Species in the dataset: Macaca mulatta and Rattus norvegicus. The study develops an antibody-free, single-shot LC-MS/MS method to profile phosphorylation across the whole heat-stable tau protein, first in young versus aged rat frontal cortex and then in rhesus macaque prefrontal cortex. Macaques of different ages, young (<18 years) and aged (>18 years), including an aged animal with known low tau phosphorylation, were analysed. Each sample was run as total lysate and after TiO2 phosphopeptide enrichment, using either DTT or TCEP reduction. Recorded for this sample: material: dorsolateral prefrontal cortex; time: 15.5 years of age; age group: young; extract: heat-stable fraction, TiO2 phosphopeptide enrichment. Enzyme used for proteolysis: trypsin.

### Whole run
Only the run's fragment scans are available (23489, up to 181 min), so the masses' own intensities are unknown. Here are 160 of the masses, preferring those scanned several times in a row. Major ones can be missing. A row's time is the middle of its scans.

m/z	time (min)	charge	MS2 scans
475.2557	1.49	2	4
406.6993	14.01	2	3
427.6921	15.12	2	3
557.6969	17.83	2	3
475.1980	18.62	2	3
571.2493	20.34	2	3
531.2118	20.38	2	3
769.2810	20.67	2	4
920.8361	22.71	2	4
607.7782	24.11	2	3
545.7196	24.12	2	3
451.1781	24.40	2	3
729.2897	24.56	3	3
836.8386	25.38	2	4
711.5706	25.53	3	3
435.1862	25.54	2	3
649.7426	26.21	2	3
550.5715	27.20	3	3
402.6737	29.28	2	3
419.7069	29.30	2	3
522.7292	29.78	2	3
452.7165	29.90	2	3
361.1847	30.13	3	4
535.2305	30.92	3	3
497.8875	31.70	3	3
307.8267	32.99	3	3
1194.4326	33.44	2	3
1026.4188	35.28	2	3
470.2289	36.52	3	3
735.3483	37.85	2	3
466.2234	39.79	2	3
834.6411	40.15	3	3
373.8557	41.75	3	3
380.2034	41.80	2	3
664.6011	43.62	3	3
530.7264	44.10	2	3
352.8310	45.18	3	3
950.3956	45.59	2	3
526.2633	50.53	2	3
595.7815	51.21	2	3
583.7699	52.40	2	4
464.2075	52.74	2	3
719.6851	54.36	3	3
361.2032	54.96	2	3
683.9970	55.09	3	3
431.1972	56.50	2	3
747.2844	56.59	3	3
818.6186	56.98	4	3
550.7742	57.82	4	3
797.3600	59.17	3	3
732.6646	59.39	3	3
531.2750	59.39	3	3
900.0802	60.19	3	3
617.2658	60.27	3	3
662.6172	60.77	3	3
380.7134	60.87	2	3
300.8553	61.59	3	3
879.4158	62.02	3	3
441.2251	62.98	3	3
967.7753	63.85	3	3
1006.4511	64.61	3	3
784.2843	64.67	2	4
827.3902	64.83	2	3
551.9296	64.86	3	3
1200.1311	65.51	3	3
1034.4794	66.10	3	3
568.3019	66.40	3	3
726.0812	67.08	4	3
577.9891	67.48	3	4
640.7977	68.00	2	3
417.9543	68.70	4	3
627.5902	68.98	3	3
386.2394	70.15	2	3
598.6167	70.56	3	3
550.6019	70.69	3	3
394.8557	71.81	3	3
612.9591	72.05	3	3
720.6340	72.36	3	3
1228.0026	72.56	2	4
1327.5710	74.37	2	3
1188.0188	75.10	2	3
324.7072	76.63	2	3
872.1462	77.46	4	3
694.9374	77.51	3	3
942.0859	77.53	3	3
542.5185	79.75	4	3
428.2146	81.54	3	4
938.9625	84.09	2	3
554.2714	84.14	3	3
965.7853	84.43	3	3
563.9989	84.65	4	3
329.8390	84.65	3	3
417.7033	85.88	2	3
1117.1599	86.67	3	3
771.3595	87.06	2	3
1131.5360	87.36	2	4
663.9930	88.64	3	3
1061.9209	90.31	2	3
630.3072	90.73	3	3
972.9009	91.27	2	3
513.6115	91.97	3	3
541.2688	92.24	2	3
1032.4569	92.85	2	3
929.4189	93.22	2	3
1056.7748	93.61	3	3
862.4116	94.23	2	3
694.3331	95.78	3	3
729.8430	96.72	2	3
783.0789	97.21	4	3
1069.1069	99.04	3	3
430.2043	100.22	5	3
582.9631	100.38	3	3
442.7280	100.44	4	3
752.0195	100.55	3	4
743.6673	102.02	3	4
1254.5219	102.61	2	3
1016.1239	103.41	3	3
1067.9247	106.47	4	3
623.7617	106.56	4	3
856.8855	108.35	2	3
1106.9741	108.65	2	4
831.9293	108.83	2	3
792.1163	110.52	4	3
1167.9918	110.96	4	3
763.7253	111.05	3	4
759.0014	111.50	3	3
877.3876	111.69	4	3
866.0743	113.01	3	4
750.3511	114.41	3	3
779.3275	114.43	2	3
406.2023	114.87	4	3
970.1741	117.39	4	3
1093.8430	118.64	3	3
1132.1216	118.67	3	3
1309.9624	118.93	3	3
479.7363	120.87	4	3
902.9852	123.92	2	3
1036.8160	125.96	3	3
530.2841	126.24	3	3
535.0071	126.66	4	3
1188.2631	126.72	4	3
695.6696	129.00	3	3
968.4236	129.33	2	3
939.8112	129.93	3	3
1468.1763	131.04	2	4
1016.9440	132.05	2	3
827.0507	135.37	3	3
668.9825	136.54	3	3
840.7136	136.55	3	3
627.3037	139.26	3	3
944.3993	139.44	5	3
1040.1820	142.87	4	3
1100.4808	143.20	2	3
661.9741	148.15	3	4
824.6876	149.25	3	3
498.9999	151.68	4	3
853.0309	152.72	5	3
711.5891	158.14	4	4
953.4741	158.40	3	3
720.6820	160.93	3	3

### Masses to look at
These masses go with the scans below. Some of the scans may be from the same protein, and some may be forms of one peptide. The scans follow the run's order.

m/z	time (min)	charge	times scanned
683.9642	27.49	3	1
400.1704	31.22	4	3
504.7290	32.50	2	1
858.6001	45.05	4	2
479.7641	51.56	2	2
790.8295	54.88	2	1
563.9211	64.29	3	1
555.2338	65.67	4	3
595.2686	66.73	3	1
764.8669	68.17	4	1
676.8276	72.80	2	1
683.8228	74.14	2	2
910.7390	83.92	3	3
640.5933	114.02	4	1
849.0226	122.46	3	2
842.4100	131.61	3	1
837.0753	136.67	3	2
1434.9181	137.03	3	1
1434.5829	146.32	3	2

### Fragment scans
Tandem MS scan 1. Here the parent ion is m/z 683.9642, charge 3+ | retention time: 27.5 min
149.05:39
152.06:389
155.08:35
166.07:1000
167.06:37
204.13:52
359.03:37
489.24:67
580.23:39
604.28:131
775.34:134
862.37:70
Leading candidate: GPSGTDTVSGQSNSGNN[Deamidated]GNNGK
Conf.: 0.75
Close rivals: GPSGTDTVSGQSNSGNNGNN[Deamidated]GK - 0.10
These differ only in where the modification sits.
From: Trinucleotide repeat containing adaptor 6B (EGK_03069, G7N3X3)
Ions assigned for the leading candidate:
204.13 → y2
489.24 → y5
604.28 → y6
775.34 → y8
862.37 → y9
155.08 → b2

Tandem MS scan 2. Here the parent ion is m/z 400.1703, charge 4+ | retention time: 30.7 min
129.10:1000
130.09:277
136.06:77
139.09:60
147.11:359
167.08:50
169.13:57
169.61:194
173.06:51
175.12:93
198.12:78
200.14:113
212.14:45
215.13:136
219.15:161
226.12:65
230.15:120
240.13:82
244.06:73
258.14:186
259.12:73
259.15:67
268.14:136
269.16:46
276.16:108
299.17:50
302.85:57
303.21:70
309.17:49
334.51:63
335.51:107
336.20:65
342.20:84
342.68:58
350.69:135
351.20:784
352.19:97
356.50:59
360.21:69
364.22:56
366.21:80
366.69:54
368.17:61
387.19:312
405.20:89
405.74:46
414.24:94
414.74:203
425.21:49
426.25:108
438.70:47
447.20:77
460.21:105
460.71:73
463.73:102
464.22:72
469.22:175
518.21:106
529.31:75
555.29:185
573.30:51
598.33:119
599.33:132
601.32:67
Leading candidate: unassigned

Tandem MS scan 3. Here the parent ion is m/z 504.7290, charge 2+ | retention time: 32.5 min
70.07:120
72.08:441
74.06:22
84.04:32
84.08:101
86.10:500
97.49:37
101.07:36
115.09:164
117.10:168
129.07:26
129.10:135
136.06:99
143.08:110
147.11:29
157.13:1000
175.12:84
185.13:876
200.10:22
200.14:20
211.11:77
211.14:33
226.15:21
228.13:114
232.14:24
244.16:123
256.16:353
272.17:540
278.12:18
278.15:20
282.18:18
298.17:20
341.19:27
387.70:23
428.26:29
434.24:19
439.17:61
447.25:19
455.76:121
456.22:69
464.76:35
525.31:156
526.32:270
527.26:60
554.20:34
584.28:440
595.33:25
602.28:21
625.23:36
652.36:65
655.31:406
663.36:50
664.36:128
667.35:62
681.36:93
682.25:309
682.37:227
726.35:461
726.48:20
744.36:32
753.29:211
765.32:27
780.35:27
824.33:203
Leading candidate: ALAAGADS[Phospho]PR
Conf.: 0.99
Close rivals: none
From: Septin-1 (TBC1D10B, F6SZC3)
Ions assigned:
175.12 → y1
272.17 → y2
439.17 → y3
554.20 → y4
625.23 → y5
682.25 → y6
753.29 → y7
824.33 → y8
185.13 → b2
256.16 → b3
341.19 → y3-H3PO4
456.22 → y4-H3PO4
527.26 → y5-H3PO4
584.28 → y6-H3PO4
655.31 → y7-H3PO4
726.35 → y8-H3PO4
157.13 → a2
101.07 → internal AG-CO
115.09 → internal AA-CO
129.07 → internal AG
143.08 → internal AA
200.10 → internal AAG
70.07 → P immonium
86.10 → L/I immonium

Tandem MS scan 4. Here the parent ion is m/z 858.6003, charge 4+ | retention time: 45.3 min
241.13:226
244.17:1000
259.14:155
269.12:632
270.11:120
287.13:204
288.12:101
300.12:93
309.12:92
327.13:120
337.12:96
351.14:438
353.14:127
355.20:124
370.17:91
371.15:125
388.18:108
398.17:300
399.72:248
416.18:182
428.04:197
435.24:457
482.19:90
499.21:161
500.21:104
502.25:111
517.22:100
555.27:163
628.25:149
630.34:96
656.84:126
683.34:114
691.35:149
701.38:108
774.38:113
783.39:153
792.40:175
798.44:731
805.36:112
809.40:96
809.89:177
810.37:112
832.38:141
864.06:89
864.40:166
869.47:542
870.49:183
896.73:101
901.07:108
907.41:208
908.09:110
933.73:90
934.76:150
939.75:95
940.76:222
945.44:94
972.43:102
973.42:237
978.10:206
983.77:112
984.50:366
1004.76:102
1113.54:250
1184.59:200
Leading candidate: unassigned

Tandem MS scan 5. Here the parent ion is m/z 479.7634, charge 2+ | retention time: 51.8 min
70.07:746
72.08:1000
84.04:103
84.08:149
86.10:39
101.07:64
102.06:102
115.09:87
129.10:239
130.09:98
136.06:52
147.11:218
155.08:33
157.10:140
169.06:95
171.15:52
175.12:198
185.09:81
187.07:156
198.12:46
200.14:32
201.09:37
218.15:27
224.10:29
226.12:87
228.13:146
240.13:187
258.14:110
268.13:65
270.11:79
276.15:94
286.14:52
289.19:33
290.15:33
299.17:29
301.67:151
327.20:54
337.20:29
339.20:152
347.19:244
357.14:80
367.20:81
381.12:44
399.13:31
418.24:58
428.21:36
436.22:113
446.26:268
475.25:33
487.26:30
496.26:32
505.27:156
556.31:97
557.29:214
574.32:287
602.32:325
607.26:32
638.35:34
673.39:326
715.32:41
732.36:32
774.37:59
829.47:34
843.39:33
Leading candidate: EGVVQVAEK
Conf.: 0.99
Close rivals: none
From: a variant or close relative of Beta-synuclein (EGK_17180, A0A8J8Y699)
Ions assigned:
147.11 → y1
276.15 → y2
347.19 → y3
446.26 → y4
574.32 → y5
673.39 → y6
337.20 → y6^2
829.47 → y8
187.07 → b2
286.14 → b3
129.10 → y1-H2O
130.09 → y1-NH3
556.31 → y5-H2O
557.29 → y5-NH3
169.06 → b2-H2O
268.13 → b3-H2O
367.20 → b4-H2O
102.06 → a1
258.14 → a3
157.10 → internal GV
200.14 → internal VQ-CO
201.09 → internal AE
228.13 → internal VQ
299.17 → internal QVA
327.20 → internal VVQ
428.21 → internal QVAE
72.08 → V immonium
84.04 → E-H2O immonium
84.08 → K-NH3 immonium
101.07 → Q immonium

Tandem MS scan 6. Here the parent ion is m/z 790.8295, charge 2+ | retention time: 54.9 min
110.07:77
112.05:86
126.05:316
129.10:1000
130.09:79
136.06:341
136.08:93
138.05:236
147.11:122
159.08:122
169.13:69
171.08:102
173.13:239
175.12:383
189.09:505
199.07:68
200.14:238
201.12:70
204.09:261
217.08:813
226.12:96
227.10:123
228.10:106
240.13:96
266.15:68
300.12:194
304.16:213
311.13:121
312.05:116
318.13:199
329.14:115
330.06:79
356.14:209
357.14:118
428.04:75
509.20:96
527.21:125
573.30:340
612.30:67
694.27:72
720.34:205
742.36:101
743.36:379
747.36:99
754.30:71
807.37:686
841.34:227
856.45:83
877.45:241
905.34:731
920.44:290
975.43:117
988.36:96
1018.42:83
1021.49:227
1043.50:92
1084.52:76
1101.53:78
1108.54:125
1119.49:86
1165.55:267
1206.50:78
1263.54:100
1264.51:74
Leading candidate: SETGSTISM[Oxidation]SS[Phospho]LER
Conf.: 0.50
Close rivals: SETGSTISM[Oxidation]S[Phospho]SLER - 0.45
These differ only in where the modification sits.
From: Adhesion G protein-coupled receptor B3 (ADGRB3, H9FXR7)
Ions assigned for the leading candidate:
175.12 → y1
304.16 → y2
905.34 → y7
1018.42 → y8
1206.50 → y10
217.08 → b2
318.13 → b3
573.30 → y5-H3PO4
720.34 → y6-H3PO4
807.37 → y7-H3PO4
841.34 → y7-CH4SO
920.44 → y8-H3PO4
1021.49 → y9-H3PO4
1108.54 → y10-H3PO4
1165.55 → y11-H3PO4
199.07 → b2-H2O
300.12 → b3-H2O
357.14 → b4-H2O
189.09 → a2
159.08 → internal TG
173.13 → internal IS-CO
201.12 → internal IS

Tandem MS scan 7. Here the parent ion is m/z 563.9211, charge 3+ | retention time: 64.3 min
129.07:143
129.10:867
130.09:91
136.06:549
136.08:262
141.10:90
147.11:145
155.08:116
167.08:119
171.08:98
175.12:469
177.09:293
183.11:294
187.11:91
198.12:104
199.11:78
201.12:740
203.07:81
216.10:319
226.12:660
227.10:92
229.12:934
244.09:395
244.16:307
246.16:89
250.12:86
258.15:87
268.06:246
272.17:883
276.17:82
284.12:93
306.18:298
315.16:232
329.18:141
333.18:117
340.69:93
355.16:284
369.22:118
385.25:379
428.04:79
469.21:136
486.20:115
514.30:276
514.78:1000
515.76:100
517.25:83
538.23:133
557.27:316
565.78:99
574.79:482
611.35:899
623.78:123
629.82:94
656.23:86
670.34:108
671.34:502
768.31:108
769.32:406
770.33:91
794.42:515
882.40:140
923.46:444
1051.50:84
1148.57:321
Leading candidate: LDSQPQENS[Phospho]PELPR
Conf.: 0.99
Close rivals: none
From: TRAF-type zinc finger domain-containing protein 1 (TRAFD1, A0A5F8A302)
Ions assigned:
175.12 → y1
272.17 → y2
385.25 → y3
514.30 → y4
611.35 → y5
306.18 → y5^2
623.78 → y10^2
229.12 → b2
340.69 → y6-H3PO4^2
794.42 → y7-H3PO4
923.46 → y8-H3PO4
1051.50 → y9-H3PO4
1148.57 → y10-H3PO4
574.79 → y10-H3PO4^2
201.12 → a2
198.12 → internal QP-CO
199.11 → internal PE-CO
203.07 → internal DS
216.10 → internal SQ
226.12 → internal QP
227.10 → internal PE
244.09 → internal EN
355.16 → internal PQE
469.21 → internal PQEN

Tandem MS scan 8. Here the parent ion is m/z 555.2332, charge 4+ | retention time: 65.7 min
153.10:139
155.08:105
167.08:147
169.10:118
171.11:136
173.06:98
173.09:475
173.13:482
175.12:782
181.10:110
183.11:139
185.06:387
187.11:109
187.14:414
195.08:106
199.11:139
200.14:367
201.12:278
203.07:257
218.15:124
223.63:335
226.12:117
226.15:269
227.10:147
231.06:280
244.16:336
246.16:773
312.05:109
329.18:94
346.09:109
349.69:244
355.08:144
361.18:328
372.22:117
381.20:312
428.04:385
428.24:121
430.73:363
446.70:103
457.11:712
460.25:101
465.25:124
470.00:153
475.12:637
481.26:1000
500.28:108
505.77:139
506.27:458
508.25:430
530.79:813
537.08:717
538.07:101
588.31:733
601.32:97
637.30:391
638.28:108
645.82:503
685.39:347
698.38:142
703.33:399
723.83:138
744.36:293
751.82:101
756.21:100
Leading candidate: TAKDS[Phospho]DDDDDVTVTVDRDR
Conf.: 0.90
Close rivals: T[Phospho]AKDSDDDDDVTVTVDRDR - 0.05
These differ only in where the modification sits.
From: Syntaxin-1A (Stx1a, P32851, Rattus norvegicus)
Ions assigned for the leading candidate:
175.12 → y1
223.63 → y3^2
381.20 → y6^2
430.73 → y7^2
481.26 → y8^2
530.79 → y9^2
588.31 → y10^2
645.82 → y11^2
703.33 → y12^2
173.09 → b2
428.24 → y3-H2O
744.36 → y6-NH3
637.30 → y11-NH3^2
155.08 → b2-H2O
346.09 → internal DDD

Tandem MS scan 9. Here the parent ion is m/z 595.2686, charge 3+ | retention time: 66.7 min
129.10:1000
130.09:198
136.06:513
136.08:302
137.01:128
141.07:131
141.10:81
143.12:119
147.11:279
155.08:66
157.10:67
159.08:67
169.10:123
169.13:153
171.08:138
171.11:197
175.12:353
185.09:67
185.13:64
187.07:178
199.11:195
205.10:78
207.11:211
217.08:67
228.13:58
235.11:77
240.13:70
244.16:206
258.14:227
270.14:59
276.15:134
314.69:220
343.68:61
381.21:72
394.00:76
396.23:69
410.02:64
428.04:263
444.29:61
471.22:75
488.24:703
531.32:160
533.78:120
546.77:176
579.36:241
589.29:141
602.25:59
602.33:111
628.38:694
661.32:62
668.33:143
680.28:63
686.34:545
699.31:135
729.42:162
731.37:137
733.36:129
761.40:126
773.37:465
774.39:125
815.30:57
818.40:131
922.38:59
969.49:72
Leading candidate: FGSTGST[Phospho]PPVSPTPSER
Conf.: 0.45
Close rivals: FGSTGS[Phospho]TPPVSPTPSER - 0.25; FGS[Phospho]TGSTPPVSPTPSER - 0.20; FGST[Phospho]GSTPPVSPTPSER - 0.10
These differ only in where the modification sits.
From: Myocardin related transcription factor A (MRTFA, A0A1D5RFM7)
Ions assigned for the leading candidate:
175.12 → y1
488.24 → y4
589.29 → y5
686.34 → y6
343.68 → y6^2
773.37 → y7
969.49 → y9
533.78 → y10^2
205.10 → b2
815.30 → b8
471.22 → y4-NH3
668.33 → y6-H2O
381.21 → internal PPVS

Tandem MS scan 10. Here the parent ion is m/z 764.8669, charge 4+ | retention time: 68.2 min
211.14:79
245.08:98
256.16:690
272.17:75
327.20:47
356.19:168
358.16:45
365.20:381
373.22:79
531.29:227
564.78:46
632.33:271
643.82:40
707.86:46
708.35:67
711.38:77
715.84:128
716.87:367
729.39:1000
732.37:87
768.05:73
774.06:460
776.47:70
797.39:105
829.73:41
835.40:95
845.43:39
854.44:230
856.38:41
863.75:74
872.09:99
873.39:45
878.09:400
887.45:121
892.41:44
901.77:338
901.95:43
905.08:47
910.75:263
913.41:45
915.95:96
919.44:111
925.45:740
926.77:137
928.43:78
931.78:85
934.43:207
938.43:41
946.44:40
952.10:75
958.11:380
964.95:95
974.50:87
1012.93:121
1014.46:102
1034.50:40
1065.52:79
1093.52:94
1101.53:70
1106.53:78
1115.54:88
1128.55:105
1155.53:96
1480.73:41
Leading candidate: ALAAGADS[Phospho]PRTEEARPSPAPGSGTPTGTPTR
Conf.: 0.75
Close rivals: ALAAGADSPRT[Phospho]EEARPSPAPGSGTPTGTPTR - 0.10
These differ only in where the modification sits.
From: Septin-1 (TBC1D10B, F6SZC3)
Ions assigned for the leading candidate:
373.22 → y3
531.29 → y5
632.33 → y6
729.39 → y7
365.20 → y7^2
887.45 → y9
1128.55 → y12
564.78 → y12^2
1480.73 → y16
854.44 → y18^2
774.06 → y23^3
829.73 → y24^3
910.75 → y27^3
934.43 → y28^3
958.11 → y29^3
256.16 → b3
327.20 → b4
964.95 → b19^2
356.19 → y3-NH3
711.38 → y7-H2O
845.43 → y18-H2O^2
915.95 → b19-H3PO4^2
1115.54 → b24-H3PO4^2
1155.53 → b24-H2O^2

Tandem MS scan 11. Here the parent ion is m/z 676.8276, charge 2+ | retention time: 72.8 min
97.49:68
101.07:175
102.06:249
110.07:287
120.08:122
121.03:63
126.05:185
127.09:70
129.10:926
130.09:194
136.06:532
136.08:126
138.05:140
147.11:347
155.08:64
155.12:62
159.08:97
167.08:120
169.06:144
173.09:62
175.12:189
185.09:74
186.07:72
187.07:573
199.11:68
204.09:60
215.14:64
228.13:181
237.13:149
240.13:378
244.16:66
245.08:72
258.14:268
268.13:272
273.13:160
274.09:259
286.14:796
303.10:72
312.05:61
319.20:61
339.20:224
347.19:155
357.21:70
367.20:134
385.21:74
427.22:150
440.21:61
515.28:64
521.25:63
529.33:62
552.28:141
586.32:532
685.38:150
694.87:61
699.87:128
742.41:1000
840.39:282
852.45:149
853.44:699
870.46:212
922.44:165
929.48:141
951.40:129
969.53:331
Leading candidate: EGVVQGVAS[Phospho]VAEK
Conf.: 0.99
Close rivals: none
From: Beta-synuclein (EGK_17180, A0A8J8Y699)
Ions assigned:
147.11 → y1
347.19 → y3
840.39 → y8
187.07 → b2
286.14 → b3
385.21 → b4
129.10 → y1-H2O
130.09 → y1-NH3
515.28 → y5-H3PO4
586.32 → y6-H3PO4
685.38 → y7-H3PO4
742.41 → y8-H3PO4
870.46 → y9-H3PO4
969.53 → y10-H3PO4
169.06 → b2-H2O
268.13 → b3-H2O
367.20 → b4-H2O
552.28 → b6-H2O
102.06 → a1
159.08 → a2
258.14 → a3
357.21 → a4
228.13 → internal VQ
101.07 → Q immonium

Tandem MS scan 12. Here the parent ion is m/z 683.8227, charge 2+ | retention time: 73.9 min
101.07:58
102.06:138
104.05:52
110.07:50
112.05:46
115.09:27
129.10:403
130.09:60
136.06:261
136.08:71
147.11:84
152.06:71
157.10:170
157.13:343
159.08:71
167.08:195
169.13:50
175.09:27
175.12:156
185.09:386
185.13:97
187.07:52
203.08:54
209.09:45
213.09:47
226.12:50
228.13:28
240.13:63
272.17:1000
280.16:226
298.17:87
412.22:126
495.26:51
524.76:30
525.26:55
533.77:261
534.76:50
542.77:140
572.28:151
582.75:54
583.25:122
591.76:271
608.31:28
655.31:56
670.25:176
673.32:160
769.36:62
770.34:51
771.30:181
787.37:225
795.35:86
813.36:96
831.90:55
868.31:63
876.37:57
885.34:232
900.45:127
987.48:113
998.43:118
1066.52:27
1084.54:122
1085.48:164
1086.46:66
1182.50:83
Leading candidate: ALPSLNTGSSS[Phospho]PR
Conf.: 0.85
Close rivals: ALPSLNTGSS[Phospho]SPR - 0.05; ALPSLNTGS[Phospho]SSPR - 0.05
These differ only in where the modification sits.
From: TRAF-type zinc finger domain-containing protein 1 (TRAFD1, A0A5F8A302)
Ions assigned for the leading candidate:
175.12 → y1
272.17 → y2
670.25 → y6
771.30 → y7
885.34 → y8
998.43 → y9
1182.50 → y11
591.76 → y11^2
185.13 → b2
572.28 → y6-H3PO4
673.32 → y7-H3PO4
787.37 → y8-H3PO4
868.31 → y8-NH3
900.45 → y9-H3PO4
987.48 → y10-H3PO4
1084.54 → y11-H3PO4
542.77 → y11-H3PO4^2
582.75 → y11-H2O^2
583.25 → y11-NH3^2
157.13 → a2
157.10 → internal PS-CO
159.08 → internal TG
167.08 → internal PS-H2O
185.09 → internal PS
228.13 → internal LN
280.16 → internal LPS-H2O
298.17 → internal LPS
412.22 → internal PSLN

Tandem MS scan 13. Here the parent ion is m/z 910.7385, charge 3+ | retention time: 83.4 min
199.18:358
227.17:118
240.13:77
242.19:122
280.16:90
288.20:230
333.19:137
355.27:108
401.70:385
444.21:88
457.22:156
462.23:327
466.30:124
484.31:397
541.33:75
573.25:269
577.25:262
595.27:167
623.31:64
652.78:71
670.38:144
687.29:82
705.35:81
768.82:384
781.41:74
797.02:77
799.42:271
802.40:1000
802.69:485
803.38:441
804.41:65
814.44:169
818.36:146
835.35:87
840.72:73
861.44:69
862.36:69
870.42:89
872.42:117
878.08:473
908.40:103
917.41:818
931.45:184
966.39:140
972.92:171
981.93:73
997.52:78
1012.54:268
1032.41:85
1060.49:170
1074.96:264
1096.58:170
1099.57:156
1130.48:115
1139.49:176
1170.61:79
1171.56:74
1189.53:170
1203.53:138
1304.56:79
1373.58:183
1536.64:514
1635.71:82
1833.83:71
Leading candidate: LLKEGEEPTVYS[Phospho]DEEEPKDESAR
Conf.: 0.99
Close rivals: none
From: Membrane-associated progesterone receptor component 1 (PGRMC1, H9ESH1)
Ions assigned:
333.19 → y3
462.23 → y4
577.25 → y5
705.35 → y6
802.40 → y7
401.70 → y7^2
931.45 → y8
1060.49 → y9
1189.53 → y10
595.27 → y10^2
1304.56 → y11
652.78 → y11^2
966.39 → y16^2
835.35 → y21^3
227.17 → b2
355.27 → b3
484.31 → b4
541.33 → b5
670.38 → b6
799.42 → b7
997.52 → b9
1096.58 → b10
457.22 → y8-H2O^2
1373.58 → y12-H3PO4
687.29 → y12-H3PO4^2
1536.64 → y13-H3PO4
768.82 → y13-H3PO4^2
1635.71 → y14-H3PO4
818.36 → y14-H3PO4^2
917.41 → y16-H3PO4^2
981.93 → y17-H3PO4^2
1074.96 → y19-H3PO4^2
1139.49 → y20-H3PO4^2
1203.53 → y21-H3PO4^2
466.30 → b4-H2O
781.41 → b7-H2O
199.18 → a2
878.08 → prec-H3PO4^3
242.19 → internal LK
444.21 → internal KEGE

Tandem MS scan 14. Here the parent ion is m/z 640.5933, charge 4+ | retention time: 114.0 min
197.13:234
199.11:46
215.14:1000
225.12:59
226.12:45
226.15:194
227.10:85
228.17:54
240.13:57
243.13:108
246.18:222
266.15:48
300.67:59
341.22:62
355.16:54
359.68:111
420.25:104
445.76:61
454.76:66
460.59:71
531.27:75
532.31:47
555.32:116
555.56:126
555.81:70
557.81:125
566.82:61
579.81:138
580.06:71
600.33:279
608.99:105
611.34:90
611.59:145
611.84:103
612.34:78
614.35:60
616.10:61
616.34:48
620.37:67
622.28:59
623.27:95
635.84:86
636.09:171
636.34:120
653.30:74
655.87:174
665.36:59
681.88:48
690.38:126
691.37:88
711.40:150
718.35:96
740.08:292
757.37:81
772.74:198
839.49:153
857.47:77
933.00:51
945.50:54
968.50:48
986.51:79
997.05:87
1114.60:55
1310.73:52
Leading candidate: unknown

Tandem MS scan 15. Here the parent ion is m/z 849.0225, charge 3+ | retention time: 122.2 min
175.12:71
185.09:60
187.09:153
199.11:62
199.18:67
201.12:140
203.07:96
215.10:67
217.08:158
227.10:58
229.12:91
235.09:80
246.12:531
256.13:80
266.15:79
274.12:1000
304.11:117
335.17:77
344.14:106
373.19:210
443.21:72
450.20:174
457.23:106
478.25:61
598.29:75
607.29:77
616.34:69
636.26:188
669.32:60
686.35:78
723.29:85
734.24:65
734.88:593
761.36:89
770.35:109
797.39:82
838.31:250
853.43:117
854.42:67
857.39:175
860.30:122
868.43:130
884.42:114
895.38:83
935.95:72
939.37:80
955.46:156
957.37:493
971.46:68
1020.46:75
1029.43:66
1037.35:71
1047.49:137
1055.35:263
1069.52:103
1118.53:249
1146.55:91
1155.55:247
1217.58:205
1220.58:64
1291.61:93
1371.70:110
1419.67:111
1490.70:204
Leading candidate: SWVYSPLHYSAQAPPAS[Phospho]DGESDT
Conf.: 0.80
Close rivals: SWVYSPLHYSAQAPPASDGES[Phospho]DT - 0.05
These differ only in where the modification sits.
From: PIPK domain-containing protein (EGK_09912, G7NLV0)
Ions assigned for the leading candidate:
235.09 → y2
1055.35 → y10
274.12 → b2
373.19 → b3
1220.58 → b10
1291.61 → b11
1419.67 → b12
1490.70 → b13
217.08 → y2-H2O
304.11 → y3-H2O
957.37 → y10-H3PO4
1037.35 → y10-H2O
246.12 → a2
266.15 → internal APP
450.20 → internal YSAQ
598.29 → internal PLHYS

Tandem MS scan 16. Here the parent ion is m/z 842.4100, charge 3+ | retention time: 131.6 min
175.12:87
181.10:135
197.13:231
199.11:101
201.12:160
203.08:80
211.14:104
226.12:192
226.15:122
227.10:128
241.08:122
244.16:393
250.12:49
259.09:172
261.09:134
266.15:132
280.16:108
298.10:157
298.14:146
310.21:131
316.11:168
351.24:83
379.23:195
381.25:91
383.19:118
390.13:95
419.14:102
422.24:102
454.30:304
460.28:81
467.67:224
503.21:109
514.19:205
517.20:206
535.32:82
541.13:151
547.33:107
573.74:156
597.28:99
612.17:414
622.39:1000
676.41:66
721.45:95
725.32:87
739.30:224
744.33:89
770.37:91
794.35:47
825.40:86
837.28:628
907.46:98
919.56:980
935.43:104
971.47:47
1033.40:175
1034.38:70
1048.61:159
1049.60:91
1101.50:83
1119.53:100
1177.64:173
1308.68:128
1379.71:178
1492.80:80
Leading candidate: M[Oxidation]S[Phospho]PEAPQPVIAMEEPTVPAPLPK
Conf.: 0.99
Close rivals: none
From: Hematopoietic lineage cell-specific protein (HCLS1, F7FS66)
Ions assigned:
244.16 → y2
454.30 → y4
622.39 → y6
721.45 → y7
919.56 → y9
460.28 → y9^2
1177.64 → y11
1308.68 → y12
1379.71 → y13
1492.80 → y14
541.13 → b4
612.17 → b5
837.28 → b7
1033.40 → b9
226.15 → y2-H2O
514.19 → b5-H3PO4
739.30 → b7-H3PO4
935.43 → b9-H3PO4
181.10 → internal PT-H2O
197.13 → internal PV
199.11 → internal PT
201.12 → internal TV
203.08 → internal AM
211.14 → internal PL
226.12 → internal PQ
227.10 → internal PE
241.08 → internal EE-H2O
259.09 → internal EE
261.09 → internal ME
266.15 → internal PAP
298.14 → internal PEA
310.21 → internal PVI
379.23 → internal PAPL
381.25 → internal PVIA
390.13 → internal MEE
422.24 → internal PQPV
535.32 → internal PQPVI

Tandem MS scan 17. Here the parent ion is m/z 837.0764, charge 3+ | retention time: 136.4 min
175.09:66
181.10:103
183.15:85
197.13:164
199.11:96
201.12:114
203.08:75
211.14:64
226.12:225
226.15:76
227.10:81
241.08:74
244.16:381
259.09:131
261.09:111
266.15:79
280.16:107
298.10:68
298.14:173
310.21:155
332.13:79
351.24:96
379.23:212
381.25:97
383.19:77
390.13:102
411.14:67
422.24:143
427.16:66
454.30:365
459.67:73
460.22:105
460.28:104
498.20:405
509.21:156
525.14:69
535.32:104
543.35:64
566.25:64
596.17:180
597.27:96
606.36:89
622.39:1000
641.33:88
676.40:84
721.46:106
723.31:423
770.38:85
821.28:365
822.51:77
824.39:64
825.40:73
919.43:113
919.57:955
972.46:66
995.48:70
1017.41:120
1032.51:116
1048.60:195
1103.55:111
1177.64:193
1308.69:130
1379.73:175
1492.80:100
Compared with scan 16, the neutral mass is about 16.00 Da lighter. The peaks in common include scan 16's y6, y7, y9, y9^2, y11, y12, y13 and y14. Shifted by that mass: that scan's b4 to 525.14, b5 to 596.17, b7 to 821.28, b9 to 1017.41.
Leading candidate: MS[Phospho]PEAPQPVIAMEEPTVPAPLPK
Conf.: 0.99
Close rivals: none
From: Hematopoietic lineage cell-specific protein (HCLS1, F7FS66)
Ions assigned:
244.16 → y2
454.30 → y4
622.39 → y6
721.46 → y7
822.51 → y8
919.57 → y9
460.28 → y9^2
1048.60 → y10
1177.64 → y11
1308.69 → y12
1379.73 → y13
1492.80 → y14
525.14 → b4
596.17 → b5
821.28 → b7
1017.41 → b9
226.15 → y2-H2O
427.16 → b4-H3PO4
498.20 → b5-H3PO4
723.31 → b7-H3PO4
919.43 → b9-H3PO4
1032.51 → b10-H3PO4
1103.55 → b11-H3PO4
175.09 → internal AM-CO
181.10 → internal PT-H2O
183.15 → internal PL-CO
197.13 → internal PV
199.11 → internal PT
201.12 → internal TV
203.08 → internal AM
211.14 → internal PL
226.12 → internal PQ
227.10 → internal PE
241.08 → internal EE-H2O
259.09 → internal EE
261.09 → internal ME
266.15 → internal PAP
298.14 → internal PEA
310.21 → internal PVI
332.13 → internal AME
379.23 → internal PAPL
381.25 → internal PVIA
390.13 → internal MEE
422.24 → internal PQPV
535.32 → internal PQPVI
606.36 → internal PQPVIA
641.33 → internal PVIAME

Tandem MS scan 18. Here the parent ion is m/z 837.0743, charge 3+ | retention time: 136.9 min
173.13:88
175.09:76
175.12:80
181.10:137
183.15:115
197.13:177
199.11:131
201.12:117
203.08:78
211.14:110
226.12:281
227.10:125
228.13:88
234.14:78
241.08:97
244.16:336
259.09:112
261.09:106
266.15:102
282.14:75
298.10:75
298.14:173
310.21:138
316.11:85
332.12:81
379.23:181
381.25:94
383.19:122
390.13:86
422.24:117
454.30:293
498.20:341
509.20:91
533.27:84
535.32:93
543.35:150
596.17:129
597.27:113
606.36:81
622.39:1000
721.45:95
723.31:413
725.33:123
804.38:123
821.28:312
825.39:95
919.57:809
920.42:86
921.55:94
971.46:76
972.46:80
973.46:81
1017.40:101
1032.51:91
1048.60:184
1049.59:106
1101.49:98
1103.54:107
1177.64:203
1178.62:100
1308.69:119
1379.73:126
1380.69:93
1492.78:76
The same precursor as scan 17. Recurring here: that scan's y6, y7, y9, y10, y11, y12, y13 and y14.
Leading candidate: MS[Phospho]PEAPQPVIAMEEPTVPAPLPK
Conf.: 0.99
Close rivals: none
From: Hematopoietic lineage cell-specific protein (HCLS1, F7FS66)
Ions assigned:
244.16 → y2
454.30 → y4
622.39 → y6
721.45 → y7
919.57 → y9
1048.60 → y10
1177.64 → y11
1308.69 → y12
1379.73 → y13
1492.78 → y14
596.17 → b5
821.28 → b7
1017.40 → b9
498.20 → b5-H3PO4
723.31 → b7-H3PO4
1032.51 → b10-H3PO4
1103.54 → b11-H3PO4
173.13 → internal TV-CO
175.09 → internal AM-CO
181.10 → internal PT-H2O
183.15 → internal PL-CO
197.13 → internal PV
199.11 → internal PT
201.12 → internal TV
203.08 → internal AM
211.14 → internal PL
226.12 → internal PQ
227.10 → internal PE
241.08 → internal EE-H2O
259.09 → internal EE
261.09 → internal ME
266.15 → internal PAP
298.14 → internal PEA
310.21 → internal PVI
332.12 → internal AME
379.23 → internal PAPL
381.25 → internal PVIA
422.24 → internal PQPV
606.36 → internal PQPVIA

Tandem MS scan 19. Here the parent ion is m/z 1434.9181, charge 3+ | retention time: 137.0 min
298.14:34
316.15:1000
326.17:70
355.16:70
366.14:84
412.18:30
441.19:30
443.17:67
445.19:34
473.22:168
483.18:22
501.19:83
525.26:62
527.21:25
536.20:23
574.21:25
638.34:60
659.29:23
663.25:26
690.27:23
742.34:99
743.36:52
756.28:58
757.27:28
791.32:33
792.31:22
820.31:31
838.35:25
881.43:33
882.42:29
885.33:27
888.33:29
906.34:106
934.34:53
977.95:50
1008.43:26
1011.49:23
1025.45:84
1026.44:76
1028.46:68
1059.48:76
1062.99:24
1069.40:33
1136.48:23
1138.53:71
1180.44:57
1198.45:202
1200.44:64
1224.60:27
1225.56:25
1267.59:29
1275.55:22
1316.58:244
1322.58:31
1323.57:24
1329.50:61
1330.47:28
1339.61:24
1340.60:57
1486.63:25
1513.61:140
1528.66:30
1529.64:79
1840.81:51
Leading candidate: NEEGAPQEGILQDM[Oxidation]PVDPDNEAYEMPSEEGYQDYEPEA with an M+1 precursor
Conf.: 0.30
Close rivals: NEEGAPQEGILQ[Deamidated]DM[Oxidation]PVDPDNEAYEMPSEEGYQDYEPEA - 0.25
Deamidation and a 13C precursor both add about 1 Da.
From: Alpha-synuclein (SNCA, P61143), if the peptide is right
Ions assigned for the leading candidate:
316.15 → y3
445.19 → y4
1329.50 → y11
1513.61 → y13
501.19 → b5
1025.45 → b10
1138.53 → b11
1528.66 → b14
298.14 → y3-H2O
483.18 → b5-H2O
1008.43 → b10-NH3
355.16 → internal PQE
412.18 → internal PQEG
443.17 → internal PSEE
525.26 → internal PQEGI
527.21 → internal PDNEA
536.20 → internal QDYE
690.27 → internal PDNEAY

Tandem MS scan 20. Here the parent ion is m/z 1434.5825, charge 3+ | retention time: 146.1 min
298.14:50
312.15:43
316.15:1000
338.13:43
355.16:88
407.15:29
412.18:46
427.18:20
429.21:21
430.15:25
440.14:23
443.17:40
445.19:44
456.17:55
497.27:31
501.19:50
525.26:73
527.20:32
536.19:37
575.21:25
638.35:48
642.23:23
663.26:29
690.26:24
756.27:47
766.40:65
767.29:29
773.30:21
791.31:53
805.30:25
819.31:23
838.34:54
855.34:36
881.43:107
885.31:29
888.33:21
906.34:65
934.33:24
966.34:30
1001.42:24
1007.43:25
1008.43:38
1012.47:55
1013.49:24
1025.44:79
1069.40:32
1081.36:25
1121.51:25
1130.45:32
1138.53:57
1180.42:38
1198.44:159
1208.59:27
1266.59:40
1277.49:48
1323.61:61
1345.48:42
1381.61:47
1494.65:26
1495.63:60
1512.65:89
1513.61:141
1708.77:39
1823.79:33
Leading candidate: NEEGAPQEGILQDMPVDPDNEAYEM[Oxidation]PSEEGYQDYEPEA
Conf.: 0.90
Close rivals: none
From: Alpha-synuclein (SNCA, P61143)
Ions assigned:
316.15 → y3
445.19 → y4
430.15 → b4
501.19 → b5
855.34 → b8
1025.44 → b10
1138.53 → b11
1266.59 → b12
1381.61 → b13
1512.65 → b14
1708.77 → b16
1823.79 → b17
298.14 → y3-H2O
427.18 → y4-H2O
1007.43 → b10-H2O
1008.43 → b10-NH3
1121.51 → b11-NH3
1494.65 → b14-H2O
1495.63 → b14-NH3
312.15 → internal PVD
355.16 → internal PQE
407.15 → internal YQD
412.18 → internal PQEG
440.14 → internal YEM[Oxidation]
443.17 → internal PSEE
456.17 → internal PDNE
525.26 → internal PQEGI
527.20 → internal PDNEA
536.19 → internal QDYE
663.26 → internal PSEEGY
690.26 → internal PDNEAY

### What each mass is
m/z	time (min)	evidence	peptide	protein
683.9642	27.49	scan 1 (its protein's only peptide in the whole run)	GPSGTDTVSGQSNSGNN[Deamidated]GNNGK (site uncertain)	Trinucleotide repeat containing adaptor 6B (G7N3X3) (rests on one peptide)
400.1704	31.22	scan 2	unlabelled	-
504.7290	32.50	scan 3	ALAAGADS[Phospho]PR	TBC1D10B
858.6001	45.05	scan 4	unlabelled	-
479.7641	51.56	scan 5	EGVVQVAEK	a variant or close relative of Beta-synuclein (A0A8J8Y699)
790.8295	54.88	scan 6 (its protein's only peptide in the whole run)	SETGSTISM[Oxidation]SS[Phospho]LER (site uncertain)	ADGRB3 (rests on one peptide)
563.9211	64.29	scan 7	LDSQPQENS[Phospho]PELPR	TRAFD1
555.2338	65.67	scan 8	TAKDS[Phospho]DDDDDVTVTVDRDR (site uncertain)	Stx1a
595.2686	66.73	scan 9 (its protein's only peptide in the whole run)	FGSTGST[Phospho]PPVSPTPSER (site uncertain)	MRTFA (rests on one peptide)
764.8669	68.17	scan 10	ALAAGADS[Phospho]PRTEEARPSPAPGSGTPTGTPTR (site uncertain)	TBC1D10B
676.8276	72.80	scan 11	EGVVQGVAS[Phospho]VAEK	Beta-synuclein (A0A8J8Y699)
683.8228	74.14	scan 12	ALPSLNTGSSS[Phospho]PR (site uncertain)	TRAFD1
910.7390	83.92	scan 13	LLKEGEEPTVYS[Phospho]DEEEPKDESAR	PGRMC1
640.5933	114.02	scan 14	unlabelled	-
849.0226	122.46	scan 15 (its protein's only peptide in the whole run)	SWVYSPLHYSAQAPPAS[Phospho]DGESDT (site uncertain)	PIPK domain-containing protein (G7NLV0) (rests on one peptide)
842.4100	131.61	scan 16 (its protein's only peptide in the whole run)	M[Oxidation]S[Phospho]PEAPQPVIAMEEPTVPAPLPK	HCLS1 (rests on one peptide)
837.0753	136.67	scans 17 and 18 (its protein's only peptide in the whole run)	MS[Phospho]PEAPQPVIAMEEPTVPAPLPK	HCLS1 (rests on one peptide)
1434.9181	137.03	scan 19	NEEGAPQEGILQDM[Oxidation]PVDPDNEAYEMPSEEGYQDYEPEA with an M+1 precursor (only a guess)	SNCA, if the peptide is right
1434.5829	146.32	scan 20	NEEGAPQEGILQDMPVDPDNEAYEM[Oxidation]PSEEGYQDYEPEA	SNCA

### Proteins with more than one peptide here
- Scans 3 and 10: 2 peptides of Septin-1 (TBC1D10B, F6SZC3). These scans cover residues 622-652 of its 1321 residues.
- Scans 5 and 11: 2 peptides of Beta-synuclein (EGK_17180, A0A8J8Y699) or of its close relatives.
- Scans 7 and 12: 2 peptides of TRAF-type zinc finger domain-containing protein 1 (TRAFD1, A0A5F8A302). These scans cover residues 317-329 and 407-420 of its 582 residues.